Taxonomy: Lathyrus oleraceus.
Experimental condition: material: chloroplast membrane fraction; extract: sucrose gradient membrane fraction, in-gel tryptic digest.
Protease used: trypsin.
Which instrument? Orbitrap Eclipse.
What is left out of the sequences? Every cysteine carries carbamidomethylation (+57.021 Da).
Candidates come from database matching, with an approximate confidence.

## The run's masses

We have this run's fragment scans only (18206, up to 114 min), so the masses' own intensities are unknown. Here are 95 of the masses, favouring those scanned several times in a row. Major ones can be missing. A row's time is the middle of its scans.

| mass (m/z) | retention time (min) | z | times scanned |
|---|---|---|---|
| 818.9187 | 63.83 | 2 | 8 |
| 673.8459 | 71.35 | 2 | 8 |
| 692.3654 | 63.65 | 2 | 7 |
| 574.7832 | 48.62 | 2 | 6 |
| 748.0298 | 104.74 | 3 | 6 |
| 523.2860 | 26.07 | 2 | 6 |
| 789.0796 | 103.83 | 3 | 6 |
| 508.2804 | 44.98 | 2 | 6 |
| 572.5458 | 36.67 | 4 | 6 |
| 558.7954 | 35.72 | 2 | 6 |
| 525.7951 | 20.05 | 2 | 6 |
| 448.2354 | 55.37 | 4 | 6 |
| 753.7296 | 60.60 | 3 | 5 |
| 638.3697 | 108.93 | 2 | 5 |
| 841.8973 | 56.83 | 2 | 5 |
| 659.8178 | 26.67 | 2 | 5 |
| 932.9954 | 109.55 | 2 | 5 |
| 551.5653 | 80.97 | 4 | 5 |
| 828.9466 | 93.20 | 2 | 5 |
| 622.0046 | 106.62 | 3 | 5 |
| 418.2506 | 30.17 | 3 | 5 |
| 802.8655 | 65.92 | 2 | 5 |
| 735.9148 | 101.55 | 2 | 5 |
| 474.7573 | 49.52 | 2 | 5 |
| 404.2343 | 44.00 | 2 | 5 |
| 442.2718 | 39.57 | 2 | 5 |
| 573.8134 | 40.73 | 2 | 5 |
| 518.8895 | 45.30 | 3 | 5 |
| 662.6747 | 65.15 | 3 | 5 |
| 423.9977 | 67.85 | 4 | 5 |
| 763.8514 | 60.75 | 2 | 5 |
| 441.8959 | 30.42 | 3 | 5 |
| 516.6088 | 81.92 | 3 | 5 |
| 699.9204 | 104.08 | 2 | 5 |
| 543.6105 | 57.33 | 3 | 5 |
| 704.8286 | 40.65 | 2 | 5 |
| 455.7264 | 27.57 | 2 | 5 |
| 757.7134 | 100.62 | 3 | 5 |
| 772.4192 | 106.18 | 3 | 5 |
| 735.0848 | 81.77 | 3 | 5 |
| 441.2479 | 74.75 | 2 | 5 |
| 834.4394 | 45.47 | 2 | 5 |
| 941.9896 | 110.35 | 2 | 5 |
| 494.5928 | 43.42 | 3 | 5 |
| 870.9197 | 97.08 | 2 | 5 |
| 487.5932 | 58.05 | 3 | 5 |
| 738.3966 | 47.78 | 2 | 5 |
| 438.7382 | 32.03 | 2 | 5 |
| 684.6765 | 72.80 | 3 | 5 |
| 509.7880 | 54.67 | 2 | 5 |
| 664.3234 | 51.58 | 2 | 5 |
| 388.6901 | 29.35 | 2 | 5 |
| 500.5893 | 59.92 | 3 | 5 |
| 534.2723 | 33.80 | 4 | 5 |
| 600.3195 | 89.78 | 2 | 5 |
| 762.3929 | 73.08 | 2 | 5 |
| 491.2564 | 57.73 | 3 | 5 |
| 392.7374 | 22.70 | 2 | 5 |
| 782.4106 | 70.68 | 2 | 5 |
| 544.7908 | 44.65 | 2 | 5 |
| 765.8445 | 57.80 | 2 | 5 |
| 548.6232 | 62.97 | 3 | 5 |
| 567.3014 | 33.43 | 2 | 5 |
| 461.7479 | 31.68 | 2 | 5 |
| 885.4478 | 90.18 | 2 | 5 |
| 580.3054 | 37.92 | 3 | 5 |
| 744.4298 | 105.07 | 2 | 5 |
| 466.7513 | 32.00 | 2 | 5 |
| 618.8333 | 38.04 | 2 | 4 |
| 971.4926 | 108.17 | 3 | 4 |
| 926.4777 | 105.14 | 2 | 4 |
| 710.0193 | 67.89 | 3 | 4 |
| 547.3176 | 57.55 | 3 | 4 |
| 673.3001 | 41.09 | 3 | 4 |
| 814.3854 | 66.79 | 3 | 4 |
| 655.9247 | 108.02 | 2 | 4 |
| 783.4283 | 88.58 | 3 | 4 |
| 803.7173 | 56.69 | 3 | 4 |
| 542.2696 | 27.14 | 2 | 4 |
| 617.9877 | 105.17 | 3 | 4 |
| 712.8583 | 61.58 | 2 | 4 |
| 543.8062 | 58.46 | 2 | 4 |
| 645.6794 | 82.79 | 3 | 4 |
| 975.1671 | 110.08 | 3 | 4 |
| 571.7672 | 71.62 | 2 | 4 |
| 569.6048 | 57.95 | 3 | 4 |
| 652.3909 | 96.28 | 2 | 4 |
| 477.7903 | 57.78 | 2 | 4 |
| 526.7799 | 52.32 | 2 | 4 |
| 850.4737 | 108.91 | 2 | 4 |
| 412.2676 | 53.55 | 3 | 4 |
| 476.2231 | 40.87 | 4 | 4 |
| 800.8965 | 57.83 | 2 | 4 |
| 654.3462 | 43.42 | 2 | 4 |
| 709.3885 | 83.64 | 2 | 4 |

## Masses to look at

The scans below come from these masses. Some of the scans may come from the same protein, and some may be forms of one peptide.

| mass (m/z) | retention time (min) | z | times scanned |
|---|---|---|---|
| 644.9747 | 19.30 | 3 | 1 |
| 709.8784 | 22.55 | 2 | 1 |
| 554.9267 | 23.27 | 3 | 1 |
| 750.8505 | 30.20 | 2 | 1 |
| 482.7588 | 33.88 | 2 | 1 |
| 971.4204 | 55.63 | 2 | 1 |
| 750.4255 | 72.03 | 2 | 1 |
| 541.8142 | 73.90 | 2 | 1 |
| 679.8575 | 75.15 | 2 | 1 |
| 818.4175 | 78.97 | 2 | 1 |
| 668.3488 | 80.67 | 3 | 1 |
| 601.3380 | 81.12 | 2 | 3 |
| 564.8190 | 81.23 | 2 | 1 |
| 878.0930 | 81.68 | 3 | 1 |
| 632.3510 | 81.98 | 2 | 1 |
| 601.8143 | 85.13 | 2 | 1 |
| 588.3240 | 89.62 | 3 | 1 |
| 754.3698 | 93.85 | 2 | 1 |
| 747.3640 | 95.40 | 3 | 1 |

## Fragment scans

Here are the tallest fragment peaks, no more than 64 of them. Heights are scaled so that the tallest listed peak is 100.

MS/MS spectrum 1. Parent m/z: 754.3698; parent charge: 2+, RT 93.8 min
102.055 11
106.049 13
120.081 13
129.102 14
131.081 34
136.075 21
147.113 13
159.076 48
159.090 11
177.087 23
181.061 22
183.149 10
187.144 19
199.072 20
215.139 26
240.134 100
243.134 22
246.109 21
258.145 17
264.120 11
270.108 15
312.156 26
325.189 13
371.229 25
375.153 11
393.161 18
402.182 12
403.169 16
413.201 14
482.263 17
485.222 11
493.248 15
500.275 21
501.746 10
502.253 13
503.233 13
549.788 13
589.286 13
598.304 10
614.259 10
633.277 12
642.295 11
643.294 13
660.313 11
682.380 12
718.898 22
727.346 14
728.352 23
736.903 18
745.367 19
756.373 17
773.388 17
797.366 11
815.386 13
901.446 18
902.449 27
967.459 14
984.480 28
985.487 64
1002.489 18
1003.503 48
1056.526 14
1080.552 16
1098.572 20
Fragment matches:
102.06,immonium E
106.05,y1
131.08,a2
159.08,b2
177.09,y2
187.14,int TI-CO
215.14,int TI
240.13,b3-H2O
243.13,int LE
246.11,y3-H2O
258.15,b3
264.12,y3
371.23,b4
375.15,y4-H2O
393.16,y4
402.18,int CIQ
482.26,b5-H2O
500.28,b5
503.23,int CIQT
589.29,y6-H2O
642.30,b6-H2O
660.31,b6
745.37,prec-H2O^2
773.39,b7
901.45,b8
984.48,b9-H2O
1002.49,b9
1098.57,b10-NH3
Possible peptides:
- ASVLECIQTIESAS (confident)
Protein: Uncharacterized protein (KIW84_071393, A0A9D4VKF0)

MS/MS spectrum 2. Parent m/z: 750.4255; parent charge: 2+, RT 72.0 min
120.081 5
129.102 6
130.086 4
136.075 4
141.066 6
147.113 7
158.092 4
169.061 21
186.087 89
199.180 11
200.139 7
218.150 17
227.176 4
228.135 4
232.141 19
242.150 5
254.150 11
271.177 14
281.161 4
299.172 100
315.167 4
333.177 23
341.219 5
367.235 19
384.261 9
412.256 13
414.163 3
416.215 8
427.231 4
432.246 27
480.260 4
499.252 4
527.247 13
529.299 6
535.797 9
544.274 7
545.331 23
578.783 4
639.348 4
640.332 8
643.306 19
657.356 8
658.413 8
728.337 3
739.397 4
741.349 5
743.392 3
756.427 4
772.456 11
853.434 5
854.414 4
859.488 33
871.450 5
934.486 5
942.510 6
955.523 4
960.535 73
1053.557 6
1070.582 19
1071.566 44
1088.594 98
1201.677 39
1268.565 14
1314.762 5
Fragment matches:
129.10,y1-H2O
130.09,y1-NH3
147.11,y1
158.09,a2
169.06,b2-NH3
186.09,b2
199.18,int LI-CO
200.14,y2-H2O
218.15,y2
227.18,int LI
228.14,int NL
242.15,int IQ
271.18,a3
281.16,b3-H2O
299.17,b3
315.17,y3-H2O
333.18,y3
341.22,int NLI
384.26,a4
412.26,b4
416.22,int TSNI
432.25,y4
535.80,y10-H2O^2
545.33,y5
658.41,y6
772.46,y7
859.49,y8
955.52,b9
960.54,y9
1070.58,y10-H2O
1071.57,y10-NH3
1088.59,y10
1201.68,y11
1314.76,y12
Possible peptides:
- ANLIQTSNIIVDAK (confident)
Protein: Probable N-acetyl-gamma-glutamyl-phosphate reductase, chloroplastic (KIW84_063014, A0A9D5A921)

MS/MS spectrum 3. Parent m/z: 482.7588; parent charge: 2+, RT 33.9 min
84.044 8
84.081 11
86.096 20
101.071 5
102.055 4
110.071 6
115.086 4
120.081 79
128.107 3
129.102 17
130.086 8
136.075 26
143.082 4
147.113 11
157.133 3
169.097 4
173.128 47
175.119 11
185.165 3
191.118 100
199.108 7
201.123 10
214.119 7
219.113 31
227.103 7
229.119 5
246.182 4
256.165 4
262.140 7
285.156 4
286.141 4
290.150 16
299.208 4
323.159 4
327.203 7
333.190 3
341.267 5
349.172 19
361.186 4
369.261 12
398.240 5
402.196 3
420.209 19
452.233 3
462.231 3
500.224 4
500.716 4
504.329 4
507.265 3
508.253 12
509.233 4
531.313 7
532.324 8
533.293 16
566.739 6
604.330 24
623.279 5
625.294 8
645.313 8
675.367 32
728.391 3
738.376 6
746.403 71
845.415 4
Fragment matches:
84.08,immonium K-NH3
86.10,immonium L/I
115.09,int AA-CO
120.08,immonium F
129.10,y1-H2O
130.09,y1-NH3
143.08,int AA
147.11,y1
191.12,a2
214.12,int AAA
219.11,b2
256.17,int AAL
262.14,y2
290.15,b3
327.20,int AAAL
333.19,a4
349.17,y3
361.19,b4
402.20,y4-H2O
420.21,y4
533.29,y5
604.33,y6
675.37,y7
728.39,y8-H2O
746.40,y8
Possible peptides:
- AFAAALASDK (confident)
Protein: Thioredoxin domain-containing protein (KIW84_063695, A0A9D4W8A5)

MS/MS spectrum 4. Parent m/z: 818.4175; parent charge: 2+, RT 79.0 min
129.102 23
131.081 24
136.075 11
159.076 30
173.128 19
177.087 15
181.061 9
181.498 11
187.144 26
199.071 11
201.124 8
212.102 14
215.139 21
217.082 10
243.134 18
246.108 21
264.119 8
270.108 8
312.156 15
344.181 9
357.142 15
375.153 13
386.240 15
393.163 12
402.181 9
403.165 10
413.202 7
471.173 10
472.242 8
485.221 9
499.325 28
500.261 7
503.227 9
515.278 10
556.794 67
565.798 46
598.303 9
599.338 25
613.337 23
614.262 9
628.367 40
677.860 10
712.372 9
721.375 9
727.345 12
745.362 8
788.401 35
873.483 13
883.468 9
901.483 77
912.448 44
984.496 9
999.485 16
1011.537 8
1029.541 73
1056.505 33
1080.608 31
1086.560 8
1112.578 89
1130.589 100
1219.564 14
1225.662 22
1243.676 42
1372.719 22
Relative to scan 1, this peptide measures about 128.10 Da heavier. Recurring here: scan 1's y2, y3 and y4. Shifted by that mass: scan 1's b3 to 386.24 (b4 here), b4 to 499.33 (b5 here), b5 to 628.37 (b6 here), b6 to 788.40 (b7 here), b7 to 901.48 (b8 here).
Fragment matches:
159.08,y2-H2O
177.09,y2
187.14,int TI-CO
199.07,int ES-H2O
215.14,int TI
217.08,int ES
243.13,int LE
246.11,y3-H2O
264.12,y3
344.18,int TIE
375.15,y4-H2O
386.24,b4
393.16,y4
402.18,int CIQ
403.17,int LEC
472.24,int QTIE
499.33,b5
503.23,int CIQT
515.28,b9^2
556.79,b10-H2O^2
565.80,b10^2
613.34,b11-H2O^2
628.37,b6
677.86,b12-H2O^2
721.38,b13-H2O^2
788.40,b7
873.48,a8
883.47,b8-H2O
901.48,b8
1011.54,b9-H2O
1029.54,b9
1112.58,b10-H2O
1130.59,b10
1225.66,b11-H2O
1243.68,b11
1372.72,b12
Possible peptides:
- KASVLECIQTIESAS (confident)
Protein: Uncharacterized protein (KIW84_071393, A0A9D4VKF0)

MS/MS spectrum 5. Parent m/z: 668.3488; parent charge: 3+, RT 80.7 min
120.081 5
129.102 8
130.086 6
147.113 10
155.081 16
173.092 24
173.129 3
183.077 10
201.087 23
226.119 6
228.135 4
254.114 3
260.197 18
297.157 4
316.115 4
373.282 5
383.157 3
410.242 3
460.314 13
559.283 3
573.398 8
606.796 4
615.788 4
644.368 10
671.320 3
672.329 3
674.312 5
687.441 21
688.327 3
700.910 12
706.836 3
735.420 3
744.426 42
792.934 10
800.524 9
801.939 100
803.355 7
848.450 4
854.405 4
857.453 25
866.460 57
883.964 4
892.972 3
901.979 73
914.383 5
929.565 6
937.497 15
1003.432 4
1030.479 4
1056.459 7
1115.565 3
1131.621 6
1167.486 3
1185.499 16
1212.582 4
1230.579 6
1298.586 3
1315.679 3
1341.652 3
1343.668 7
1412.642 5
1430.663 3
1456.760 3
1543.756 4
Fragment matches:
129.10,y1-H2O
130.09,y1-NH3
147.11,y1
173.09,a2
183.08,b2-H2O
201.09,b2
228.14,int LN
254.11,b3-H2O
260.20,y2
316.12,int AED
373.28,y3
383.16,b4-H2O
460.31,y4
573.40,y5
644.37,y11^2
687.44,y6
700.91,y12^2
735.42,y13-H2O^2
744.43,y13^2
792.93,y14-H2O^2
800.52,y7
801.94,y14^2
854.41,b8-H2O
857.45,y15-H2O^2
866.46,y15^2
892.97,y16-H2O^2
901.98,y16^2
929.57,y8
937.50,y17^2
1056.46,b10-H2O
1131.62,y10
1185.50,b11-H2O
1298.59,b12-H2O
1412.64,b13-H2O
Possible peptides:
- EAAEDSLRSDELNLSILK (confident)
Protein: Fructokinase-like 1 (KIW84_076637, A0A9D5A3R4)

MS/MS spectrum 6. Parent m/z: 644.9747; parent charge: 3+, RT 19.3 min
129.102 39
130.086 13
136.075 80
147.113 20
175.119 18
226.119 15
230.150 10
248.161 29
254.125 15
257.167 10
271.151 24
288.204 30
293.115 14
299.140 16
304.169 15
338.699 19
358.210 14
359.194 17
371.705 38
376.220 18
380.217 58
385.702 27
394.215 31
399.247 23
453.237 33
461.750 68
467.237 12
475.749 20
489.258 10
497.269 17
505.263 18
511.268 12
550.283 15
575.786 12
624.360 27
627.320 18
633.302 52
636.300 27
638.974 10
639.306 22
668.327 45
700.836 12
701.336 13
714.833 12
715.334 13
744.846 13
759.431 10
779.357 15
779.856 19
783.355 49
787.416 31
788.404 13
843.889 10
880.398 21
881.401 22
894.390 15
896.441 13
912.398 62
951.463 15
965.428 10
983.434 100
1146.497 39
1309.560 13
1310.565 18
Fragment matches:
129.10,y1-H2O
130.09,y1-NH3
136.08,immonium Y
147.11,y1
226.12,int PQ
230.15,y2-H2O
248.16,y2
254.13,b2-NH3
271.15,b2
293.12,int YE
304.17,b5-NH3^2
358.21,y3-H2O
359.19,y3-NH3
376.22,y3
385.70,b6-NH3^2
394.22,b6^2
399.25,b3
467.24,b7-NH3^2
475.75,b7^2
505.26,y4
511.27,b8^2
575.79,b9^2
624.36,b5
633.30,b10^2
638.97,prec-H2O^3
639.31,prec-NH3^3
668.33,y5
714.83,b11^2
715.33,b11^2 M+1
759.43,a6
779.36,b12^2
779.86,b12^2 M+1
783.36,y6
787.42,b6
894.39,y7-H2O
912.40,y7
965.43,y8-H2O
983.43,y8
1146.50,y9
1309.56,y10
1310.57,y10 M+1
Possible peptides:
- NRKPQYYAEDYEQTK (confident)
Protein: Fructokinase-like 1 (KIW84_076637, A0A9D5A3R4)

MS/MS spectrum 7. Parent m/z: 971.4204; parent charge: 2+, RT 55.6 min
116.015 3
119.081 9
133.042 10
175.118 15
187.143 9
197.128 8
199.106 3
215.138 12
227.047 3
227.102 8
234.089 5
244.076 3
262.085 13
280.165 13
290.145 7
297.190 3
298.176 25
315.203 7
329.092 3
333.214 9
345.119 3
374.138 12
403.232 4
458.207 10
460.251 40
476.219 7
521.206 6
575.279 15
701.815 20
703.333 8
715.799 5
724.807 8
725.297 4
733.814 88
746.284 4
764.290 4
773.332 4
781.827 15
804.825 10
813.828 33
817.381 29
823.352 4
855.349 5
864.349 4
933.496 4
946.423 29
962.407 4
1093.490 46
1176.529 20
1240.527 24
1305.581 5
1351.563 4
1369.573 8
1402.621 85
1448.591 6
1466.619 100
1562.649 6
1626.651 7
Fragment matches:
133.04,immonium C(cam)
175.12,y1
187.14,a2
197.13,b2-H2O
199.11,int PE-CO
215.14,b2
227.10,int PE
234.09,int TC-CO
244.08,int TC-H2O
262.09,int TC
290.15,y2
298.18,b3-H2O
374.14,int PEM[Oxidation]
403.23,y3
458.21,b4-H2O
460.25,y4
476.22,b4
521.21,int PEM[Oxidation]F
575.28,y5
701.82,y12-CH4SO^2
703.33,y6
724.81,y12-H2O^2
725.30,y12-NH3^2
733.81,y12^2
764.29,int PEM[Oxidation]FEN
781.83,y13-CH4SO^2
804.83,y13-H2O^2
813.83,y13^2
817.38,y7
855.35,y14-H2O^2
864.35,y14^2
946.42,y8
962.41,prec-H2O^2
1093.49,y9
1176.53,y10-CH4SO
1240.53,y10
1351.56,y11-H2O
1369.57,y11
1402.62,y12-CH4SO
1448.59,y12-H2O
1466.62,y12
1562.65,y13-CH4SO
1626.65,y13
Possible peptides:
- ITTCPEM[Oxidation]FENQDGLDR (confident)
Protein: Fructokinase-like 1 (KIW84_076637, A0A9D5A3R4)

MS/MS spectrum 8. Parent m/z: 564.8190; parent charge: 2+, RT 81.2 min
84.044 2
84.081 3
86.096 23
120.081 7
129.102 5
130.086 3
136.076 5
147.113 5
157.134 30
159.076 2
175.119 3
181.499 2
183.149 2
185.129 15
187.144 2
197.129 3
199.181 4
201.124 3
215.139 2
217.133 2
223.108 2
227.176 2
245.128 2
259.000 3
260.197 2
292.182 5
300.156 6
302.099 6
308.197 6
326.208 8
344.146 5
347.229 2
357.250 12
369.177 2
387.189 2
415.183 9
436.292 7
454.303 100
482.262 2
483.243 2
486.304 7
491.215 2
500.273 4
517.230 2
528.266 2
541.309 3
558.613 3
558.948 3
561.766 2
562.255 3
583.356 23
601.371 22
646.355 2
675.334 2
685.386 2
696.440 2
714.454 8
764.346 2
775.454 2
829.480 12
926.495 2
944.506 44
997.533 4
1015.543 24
Fragment matches:
84.08,immonium K-NH3
86.10,immonium L/I
120.08,immonium F
129.10,y1-H2O
130.09,y1-NH3
147.11,y1
157.13,a2
185.13,b2
217.13,int FP-CO
245.13,int FP
260.20,y2
300.16,b3
302.10,int ADD
308.20,int PPL
344.15,int DDL
357.25,y3
387.19,a4
415.18,b4
436.29,y4-H2O
454.30,y4
491.22,int DDLF
500.27,a5
528.27,b5
601.37,y5
675.33,b6
714.45,y6
829.48,y7
926.50,y8-H2O
944.51,y8
997.53,y9-H2O
1015.54,y9
Possible peptides:
- LADDLFPPLK (confident)
Protein: Mitochondrial Rho GTPase (KIW84_064048, A0A9D5A853)

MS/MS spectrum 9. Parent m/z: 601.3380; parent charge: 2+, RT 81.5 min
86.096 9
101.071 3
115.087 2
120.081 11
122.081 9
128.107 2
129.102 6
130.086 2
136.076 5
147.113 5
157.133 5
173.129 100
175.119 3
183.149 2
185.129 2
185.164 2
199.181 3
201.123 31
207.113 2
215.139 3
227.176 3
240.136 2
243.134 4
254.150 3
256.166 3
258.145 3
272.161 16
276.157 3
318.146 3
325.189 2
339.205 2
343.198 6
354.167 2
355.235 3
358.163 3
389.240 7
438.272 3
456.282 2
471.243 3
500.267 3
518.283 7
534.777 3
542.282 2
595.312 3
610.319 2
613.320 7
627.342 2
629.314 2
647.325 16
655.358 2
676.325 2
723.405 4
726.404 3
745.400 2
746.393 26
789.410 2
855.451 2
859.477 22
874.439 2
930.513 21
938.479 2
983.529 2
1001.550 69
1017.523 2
Fragment matches:
86.10,immonium L/I
129.10,y1-H2O
130.09,y1-NH3
147.11,y1
157.13,int AL-CO
173.13,a2
185.13,int AL
201.12,b2
215.14,int EL-CO
243.13,int EL
254.15,b3-H2O
256.17,int AAL
258.15,y2-H2O
272.16,b3
276.16,y2
325.19,b4-H2O
343.20,b4
355.24,int VAAL
358.16,int VEE
389.24,y3
438.27,b5-H2O
456.28,b5
471.24,int LVEE
500.27,y4-H2O
518.28,y4
629.31,y5-H2O
647.33,y5
746.39,y6
859.48,y7
930.51,y8
1001.55,y9
Possible peptides:
- TVAALVEELEK (confident)
Protein: RuBisCO large subunit-binding protein subunit alpha, chloroplastic (P08926)

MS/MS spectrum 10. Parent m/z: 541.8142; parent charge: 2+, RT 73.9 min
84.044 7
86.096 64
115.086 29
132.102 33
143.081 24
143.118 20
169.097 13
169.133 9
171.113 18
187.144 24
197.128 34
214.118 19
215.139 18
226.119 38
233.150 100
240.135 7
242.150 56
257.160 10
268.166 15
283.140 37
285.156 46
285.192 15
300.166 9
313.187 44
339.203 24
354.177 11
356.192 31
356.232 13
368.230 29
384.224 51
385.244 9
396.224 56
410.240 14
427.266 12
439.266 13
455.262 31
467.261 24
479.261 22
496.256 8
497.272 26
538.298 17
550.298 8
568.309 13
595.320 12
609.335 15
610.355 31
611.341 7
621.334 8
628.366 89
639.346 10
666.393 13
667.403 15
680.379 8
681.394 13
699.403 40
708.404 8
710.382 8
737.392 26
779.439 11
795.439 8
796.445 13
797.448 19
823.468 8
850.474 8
Fragment matches:
84.04,immonium Q-NH3
86.10,immonium L/I
115.09,a2
132.10,y1
143.08,b2
143.12,int AV-CO
169.10,int AP
171.11,int AV
214.12,int AAA
215.14,y2-H2O
226.12,int PQ
233.15,y2
240.14,int AAP
242.15,b3
283.14,int PQG
285.19,a4
313.19,b4
354.18,int APQG
356.23,a5
384.22,b5
385.24,y4-H2O
396.22,int PQGL
427.27,a6
455.26,b6
497.27,int PQGLT
610.36,y6-H2O
611.34,y6-NH3
628.37,y6
680.38,b8
681.39,y7-H2O
699.40,y7
737.39,b9
823.47,y9-H2O
850.47,b10
Possible peptides:
- AAVAAAPQGLTI (confident)
Protein: RuBisCO large subunit-binding protein subunit alpha, chloroplastic (P08926)

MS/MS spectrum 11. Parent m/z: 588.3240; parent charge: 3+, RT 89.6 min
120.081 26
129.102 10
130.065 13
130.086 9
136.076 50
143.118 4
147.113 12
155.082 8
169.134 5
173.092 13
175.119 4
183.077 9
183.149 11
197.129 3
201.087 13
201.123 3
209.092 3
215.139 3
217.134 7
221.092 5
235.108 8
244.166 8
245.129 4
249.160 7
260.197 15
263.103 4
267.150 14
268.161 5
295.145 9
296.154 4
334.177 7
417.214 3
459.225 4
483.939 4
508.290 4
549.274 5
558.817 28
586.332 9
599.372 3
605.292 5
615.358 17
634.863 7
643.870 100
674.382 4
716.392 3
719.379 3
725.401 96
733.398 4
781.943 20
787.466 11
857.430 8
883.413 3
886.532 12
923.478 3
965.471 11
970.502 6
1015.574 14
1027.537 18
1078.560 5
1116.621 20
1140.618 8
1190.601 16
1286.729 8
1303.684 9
Fragment matches:
129.10,y1-H2O
130.09,y1-NH3
136.08,immonium Y
147.11,y1
173.09,a2
183.08,b2-H2O
197.13,int LT-H2O
201.09,b2
215.14,int LT
221.09,int YG
260.20,y2
334.18,int IYG
459.23,b4-H2O
483.94,y12^3
508.29,y8^2
558.82,y9^2
615.36,y10^2
634.86,y11-H2O^2
643.87,y11^2
674.38,y5
716.39,y12-H2O^2
725.40,y12^2
781.94,y13^2
787.47,y6
886.53,y7
1015.57,y8
1116.62,y9
1286.73,y11
Possible peptides:
- EAIYGLTEVLREEIK (confident)
Protein: Probable N-acetyl-gamma-glutamyl-phosphate reductase, chloroplastic (KIW84_063014, A0A9D5A921)

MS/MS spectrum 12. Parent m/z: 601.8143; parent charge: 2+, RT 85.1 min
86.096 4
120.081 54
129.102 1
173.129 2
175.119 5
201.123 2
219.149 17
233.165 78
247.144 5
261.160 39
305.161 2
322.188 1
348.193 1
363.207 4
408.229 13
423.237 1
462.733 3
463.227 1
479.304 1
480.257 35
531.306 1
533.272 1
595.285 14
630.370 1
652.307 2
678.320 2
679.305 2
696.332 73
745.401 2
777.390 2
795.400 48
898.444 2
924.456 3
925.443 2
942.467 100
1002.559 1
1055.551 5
Fragment matches:
86.10,immonium L/I
120.08,immonium F
173.13,int VT-CO
175.12,y1
201.12,int VT
219.15,int FV-CO
233.17,a2
247.14,int FV
261.16,b2
305.16,y2-NH3
322.19,y2
348.19,int FVT
408.23,b3
423.24,y3
462.73,y8-H2O^2
463.23,y4-NH3
480.26,y4
595.29,y5
678.32,y6-H2O
679.31,y6-NH3
696.33,y6
777.39,y7-H2O
795.40,y7
924.46,y8-H2O
925.44,y8-NH3
942.47,y8
1055.55,y9
Possible peptides:
- FLFVTDGTFR (confident)
Protein: Fructokinase-like 1 (KIW84_076637, A0A9D5A3R4)

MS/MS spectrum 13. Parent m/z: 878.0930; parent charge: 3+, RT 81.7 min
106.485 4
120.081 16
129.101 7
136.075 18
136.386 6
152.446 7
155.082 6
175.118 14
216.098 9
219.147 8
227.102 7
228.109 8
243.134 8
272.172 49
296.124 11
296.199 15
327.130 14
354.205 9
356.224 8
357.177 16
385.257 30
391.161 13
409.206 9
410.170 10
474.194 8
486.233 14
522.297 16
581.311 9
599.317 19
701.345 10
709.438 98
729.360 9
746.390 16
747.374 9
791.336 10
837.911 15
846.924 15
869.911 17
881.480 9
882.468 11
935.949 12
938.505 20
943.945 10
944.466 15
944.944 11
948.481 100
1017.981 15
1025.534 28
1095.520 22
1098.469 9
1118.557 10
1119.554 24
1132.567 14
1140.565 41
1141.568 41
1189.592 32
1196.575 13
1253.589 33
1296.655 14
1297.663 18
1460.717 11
Fragment matches:
120.08,immonium F
136.08,immonium Y
175.12,y1
272.17,y2
327.13,int PDN
385.26,y3
486.23,b5
581.31,b6-H2O
599.32,b6
709.44,y6
729.36,b7-NH3
746.39,b7
837.91,y16^2
881.48,y8
938.51,y9
943.95,y18^2
1025.53,y10
1140.57,y11
1141.57,y11 M+1
1296.66,y13
1297.66,y13 M+1
Possible peptides:
- ASQQALFPDNTYGVDSGGDPQVIPR (confident)
Protein: Peptidase M16C associated domain-containing protein (KIW84_046508, A0A9D4XR61)
Likely co-fragmented peptide: FGGELGTM[Oxidation]PVDDFISR (2+, m/z 878.91): b4 391.16, y8 948.48, y9 1095.52, y11 1253.59

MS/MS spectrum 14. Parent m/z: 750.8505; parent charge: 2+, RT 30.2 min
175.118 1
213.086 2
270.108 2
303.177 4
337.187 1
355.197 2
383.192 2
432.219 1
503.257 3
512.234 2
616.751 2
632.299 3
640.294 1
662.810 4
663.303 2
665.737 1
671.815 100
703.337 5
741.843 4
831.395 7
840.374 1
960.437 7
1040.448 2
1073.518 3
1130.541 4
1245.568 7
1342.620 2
Fragment matches:
175.12,y1
213.09,int PN[Deamidated]
270.11,int PN[Deamidated]G
303.18,y2
383.19,int PN[Deamidated]GL
432.22,y3
503.26,y4
512.23,int PN[Deamidated]GLE
632.30,y5
640.29,int PN[Deamidated]GLEQ
662.81,y12-H2O^2
663.30,y12-NH3^2
671.82,y12^2
703.34,y6
741.84,prec-H2O^2
831.40,y7
960.44,y8
1073.52,y9
1130.54,y10
1245.57,y11
1342.62,y12
Possible peptides:
- GTPN[Deamidated]GLEQAEAEQR (confident)
Protein: Thioredoxin domain-containing protein (KIW84_063695, A0A9D4W8A5)

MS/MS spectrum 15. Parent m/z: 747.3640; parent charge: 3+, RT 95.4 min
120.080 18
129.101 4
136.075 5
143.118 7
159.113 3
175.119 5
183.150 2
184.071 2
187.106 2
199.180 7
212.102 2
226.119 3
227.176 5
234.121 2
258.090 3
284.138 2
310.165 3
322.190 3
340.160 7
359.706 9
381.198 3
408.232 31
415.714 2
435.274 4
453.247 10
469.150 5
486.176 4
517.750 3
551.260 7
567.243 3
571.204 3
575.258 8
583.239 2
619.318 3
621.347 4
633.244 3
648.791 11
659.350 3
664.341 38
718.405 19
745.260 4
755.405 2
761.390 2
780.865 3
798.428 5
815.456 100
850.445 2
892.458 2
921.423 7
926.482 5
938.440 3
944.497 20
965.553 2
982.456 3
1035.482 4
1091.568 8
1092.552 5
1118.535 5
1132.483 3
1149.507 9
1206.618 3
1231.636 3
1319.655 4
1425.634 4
Fragment matches:
120.08,immonium F
175.12,y1
183.15,a2
212.10,int NP
226.12,int PQ
258.09,int PC
284.14,int PW
322.19,y2
340.16,int PQN
359.71,y5^2
408.23,y6^2
435.27,y3
453.25,b4
486.18,int NPCN
551.26,int PQNPN
621.35,y4
633.24,int PCNNF
664.34,b6
718.41,y5
761.39,b7
798.43,y6-NH3
815.46,y6
921.42,b8
926.48,y7-H2O
944.50,y7
1091.57,y8
1132.48,b10-NH3
1149.51,b10
1319.66,y10
1425.63,b12
Possible peptides:
- IPQNPNPCNNFEPPWLFR (confident)
Protein: Thioredoxin domain-containing protein (KIW84_063695, A0A9D4W8A5)

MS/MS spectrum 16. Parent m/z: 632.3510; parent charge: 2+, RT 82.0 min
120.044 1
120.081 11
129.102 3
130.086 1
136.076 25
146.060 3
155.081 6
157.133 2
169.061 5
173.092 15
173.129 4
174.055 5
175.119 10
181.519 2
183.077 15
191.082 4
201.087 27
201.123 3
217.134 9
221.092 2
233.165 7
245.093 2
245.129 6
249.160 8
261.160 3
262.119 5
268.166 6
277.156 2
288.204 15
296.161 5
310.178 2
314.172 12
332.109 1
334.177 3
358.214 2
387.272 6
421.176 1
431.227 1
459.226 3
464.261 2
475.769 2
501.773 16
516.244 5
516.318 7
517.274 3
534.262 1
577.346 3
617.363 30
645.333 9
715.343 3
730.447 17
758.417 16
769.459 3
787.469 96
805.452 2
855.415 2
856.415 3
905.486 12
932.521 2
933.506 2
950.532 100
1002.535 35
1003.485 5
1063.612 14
Against scan 11, the neutral mass is about 499.26 Da lighter. Recurring here: that scan's b2. Shifted by that mass: scan 11's y5 to 175.12 (y1 here), y6 to 288.20 (y2 here), y7 to 387.27 (y3 here), y8 to 516.32 (y4 here), y9 to 617.36 (y5 here).
Fragment matches:
136.08,immonium Y
173.09,a2
175.12,y1
183.08,b2-H2O
201.09,b2
221.09,int YG
249.16,int IY-CO
277.16,int IY
288.20,y2
296.16,b3-H2O
314.17,b3
334.18,int IYG
387.27,y3
459.23,b4-H2O
475.77,y8^2
516.24,b5-H2O
516.32,y4
534.26,b5
617.36,y5
730.45,y6
769.46,y7-H2O
787.47,y7
932.52,y8-H2O
933.51,y8-NH3
950.53,y8
1063.61,y9
Possible peptides:
- EAIYGLTEVLR (confident)
Protein: Probable N-acetyl-gamma-glutamyl-phosphate reductase, chloroplastic (KIW84_063014, A0A9D5A921)

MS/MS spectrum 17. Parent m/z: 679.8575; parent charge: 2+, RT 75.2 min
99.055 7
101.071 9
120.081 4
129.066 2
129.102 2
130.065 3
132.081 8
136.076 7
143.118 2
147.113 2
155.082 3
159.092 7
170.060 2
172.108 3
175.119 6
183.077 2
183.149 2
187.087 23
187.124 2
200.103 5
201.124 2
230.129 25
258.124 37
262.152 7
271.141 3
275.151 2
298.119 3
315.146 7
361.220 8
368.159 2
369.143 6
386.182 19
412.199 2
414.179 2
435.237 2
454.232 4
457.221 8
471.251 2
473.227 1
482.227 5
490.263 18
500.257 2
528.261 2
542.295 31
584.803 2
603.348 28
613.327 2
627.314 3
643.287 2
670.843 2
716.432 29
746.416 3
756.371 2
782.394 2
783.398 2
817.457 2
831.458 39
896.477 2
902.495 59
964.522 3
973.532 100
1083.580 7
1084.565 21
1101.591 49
Fragment matches:
101.07,immonium Q
159.09,immonium W
172.11,int QA-CO
175.12,y1
200.10,int QA
230.13,a2
258.12,b2
262.15,y2
271.14,int QAA
315.15,int WQ
361.22,y3
386.18,b3
457.22,b4
490.26,y4
528.26,b5
542.30,y10-H2O^2
603.35,y5
643.29,b6
716.43,y6
756.37,b7
831.46,y7
902.50,y8
973.53,y9
1083.58,y10-H2O
1084.57,y10-NH3
1101.59,y10
Possible peptides:
- AWQAADIIEVSR (confident)
Protein: Fructokinase-like 1 (KIW84_076637, A0A9D5A3R4)

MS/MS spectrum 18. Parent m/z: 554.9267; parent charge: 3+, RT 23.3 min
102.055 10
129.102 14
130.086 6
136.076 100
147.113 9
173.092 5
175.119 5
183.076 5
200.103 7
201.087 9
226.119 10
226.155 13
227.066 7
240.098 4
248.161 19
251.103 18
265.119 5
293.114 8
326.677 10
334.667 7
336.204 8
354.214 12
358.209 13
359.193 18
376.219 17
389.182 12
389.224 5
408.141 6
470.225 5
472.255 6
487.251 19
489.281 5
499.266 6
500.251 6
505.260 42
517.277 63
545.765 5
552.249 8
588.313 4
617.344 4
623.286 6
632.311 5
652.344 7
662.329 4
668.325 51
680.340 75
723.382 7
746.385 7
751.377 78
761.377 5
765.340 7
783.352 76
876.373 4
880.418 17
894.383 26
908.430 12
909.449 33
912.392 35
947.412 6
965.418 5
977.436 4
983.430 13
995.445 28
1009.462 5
Relative to scan 6, the neutral mass is about 270.14 Da lighter. Shared peaks include scan 6's y1, y2, y3, y4, y5, y6, y7 and y8. Shifted by that mass: that scan's b5 to 354.21 (b3 here), b6 to 517.28 (b4 here).
Fragment matches:
102.06,immonium E
129.10,y1-H2O
130.09,y1-NH3
136.08,immonium Y
147.11,y1
173.09,int AE-CO
183.08,int AE-H2O
201.09,int AE
226.12,int PQ
226.16,b2
248.16,y2
265.12,int YE-CO
293.11,int YE
334.67,y5^2
336.20,b3-H2O
354.21,b3
358.21,y3-H2O
359.19,y3-NH3
376.22,y3
389.18,int PQY
408.14,int EDY
487.25,y4-H2O
489.28,a4
499.27,b4-H2O
500.25,b4-NH3
505.26,y4
517.28,b4
552.25,int PQYY
623.29,int PQYYA
652.34,a5
662.33,b5-H2O
668.33,y5
680.34,b5
723.38,a6
751.38,b6
765.34,y6-H2O
783.35,y6
880.42,b7
894.38,y7-H2O
912.39,y7
965.42,y8-H2O
977.44,b8-H2O
983.43,y8
995.45,b8
Possible peptides:
- KPQYYAEDYEQTK (confident)
Protein: Fructokinase-like 1 (KIW84_076637, A0A9D5A3R4)

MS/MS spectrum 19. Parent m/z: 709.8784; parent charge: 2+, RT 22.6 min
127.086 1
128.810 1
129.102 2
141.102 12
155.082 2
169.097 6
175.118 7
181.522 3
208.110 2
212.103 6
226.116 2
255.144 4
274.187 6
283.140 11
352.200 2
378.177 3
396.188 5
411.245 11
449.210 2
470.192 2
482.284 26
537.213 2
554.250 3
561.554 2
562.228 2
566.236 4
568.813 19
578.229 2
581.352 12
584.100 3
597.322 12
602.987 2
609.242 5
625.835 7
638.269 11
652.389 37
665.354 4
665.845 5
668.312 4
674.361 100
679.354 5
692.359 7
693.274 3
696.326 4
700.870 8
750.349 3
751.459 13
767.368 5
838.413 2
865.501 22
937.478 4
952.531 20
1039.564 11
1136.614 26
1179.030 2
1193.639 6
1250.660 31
Fragment matches:
127.09,int PG-CO
141.10,a2
155.08,int PG
169.10,b2
175.12,y1
208.11,b3-H2O
212.10,int PGG
226.12,b3
255.14,a4
274.19,y2
283.14,b4
396.19,int PGGPS
411.25,y3
449.21,b6-H2O
482.28,y4
554.25,b7
568.81,y11^2
581.35,y5
597.32,y12^2
625.84,y13^2
652.39,y6
665.35,y14-H2O^2
665.85,y14-NH3^2
674.36,y14^2
700.87,prec-H2O^2
750.35,b9-NH3
751.46,y7
767.37,b9
838.41,b10
865.50,y8
937.48,b11
952.53,y9
1039.56,y10
1136.61,y11
1193.64,y12
1250.66,y13
Possible peptides:
- APGGPSSNVAVAHVR (confident)
Protein: Fructokinase-like 1 (KIW84_076637, A0A9D5A3R4)

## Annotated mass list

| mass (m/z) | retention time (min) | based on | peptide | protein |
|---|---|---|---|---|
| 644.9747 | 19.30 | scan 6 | NRKPQYYAEDYEQTK | Fructokinase-like 1 (A0A9D5A3R4) |
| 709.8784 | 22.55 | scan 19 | APGGPSSNVAVAHVR | Fructokinase-like 1 (A0A9D5A3R4) |
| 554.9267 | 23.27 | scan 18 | KPQYYAEDYEQTK | Fructokinase-like 1 (A0A9D5A3R4) |
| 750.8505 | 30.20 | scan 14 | GTPN[Deamidated]GLEQAEAEQR | Thioredoxin domain-containing protein (A0A9D4W8A5) |
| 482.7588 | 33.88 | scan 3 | AFAAALASDK | Thioredoxin domain-containing protein (A0A9D4W8A5) |
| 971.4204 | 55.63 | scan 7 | ITTCPEM[Oxidation]FENQDGLDR | Fructokinase-like 1 (A0A9D5A3R4) |
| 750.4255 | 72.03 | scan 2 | ANLIQTSNIIVDAK | Probable N-acetyl-gamma-glutamyl-phosphate reductase, chloroplastic (A0A9D5A921) |
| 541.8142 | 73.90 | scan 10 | AAVAAAPQGLTI | RuBisCO large subunit-binding protein subunit alpha, chloroplastic (P08926) |
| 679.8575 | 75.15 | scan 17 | AWQAADIIEVSR | Fructokinase-like 1 (A0A9D5A3R4) |
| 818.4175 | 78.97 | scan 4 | KASVLECIQTIESAS | Uncharacterized protein (A0A9D4VKF0) |
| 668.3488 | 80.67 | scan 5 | EAAEDSLRSDELNLSILK | Fructokinase-like 1 (A0A9D5A3R4) |
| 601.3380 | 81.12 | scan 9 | TVAALVEELEK | RuBisCO large subunit-binding protein subunit alpha, chloroplastic (P08926) |
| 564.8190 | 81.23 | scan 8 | LADDLFPPLK | Mitochondrial Rho GTPase (A0A9D5A853) |
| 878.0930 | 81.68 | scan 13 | ASQQALFPDNTYGVDSGGDPQVIPR | Peptidase M16C associated domain-containing protein (A0A9D4XR61) |
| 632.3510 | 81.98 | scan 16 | EAIYGLTEVLR | Probable N-acetyl-gamma-glutamyl-phosphate reductase, chloroplastic (A0A9D5A921) |
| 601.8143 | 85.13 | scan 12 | FLFVTDGTFR | Fructokinase-like 1 (A0A9D5A3R4) |
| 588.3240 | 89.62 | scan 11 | EAIYGLTEVLREEIK | Probable N-acetyl-gamma-glutamyl-phosphate reductase, chloroplastic (A0A9D5A921) |
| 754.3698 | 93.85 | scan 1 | ASVLECIQTIESAS | Uncharacterized protein (A0A9D4VKF0) |
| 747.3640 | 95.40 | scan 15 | IPQNPNPCNNFEPPWLFR | Thioredoxin domain-containing protein (A0A9D4W8A5) |

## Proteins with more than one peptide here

- Scans 1 and 4: 2 peptides of Uncharacterized protein (KIW84_071393, A0A9D4VKF0). These scans cover residues 319-333 of its 333 residues.
- Scans 2, 11 and 16: 3 peptides of Probable N-acetyl-gamma-glutamyl-phosphate reductase, chloroplastic (KIW84_063014, A0A9D5A921). These scans cover residues 193-207 and 232-245 of its 413 residues.
- Scans 3, 14 and 15: 3 peptides of Thioredoxin domain-containing protein (KIW84_063695, A0A9D4W8A5). These scans cover residues 53-70 and 113-136 of its 235 residues.
- Scans 5, 6, 7, 12, 17, 18 and 19: 7 peptides of Fructokinase-like 1 (KIW84_076637, A0A9D5A3R4). These scans cover residues 139-153, 216-233, 292-303, 320-334, 357-366 and 408-423 of its 464 residues.
- Scans 9 and 10: 2 peptides of RuBisCO large subunit-binding protein subunit alpha, chloroplastic (P08926). These scans cover residues 168-178 and 576-587 of its 587 residues.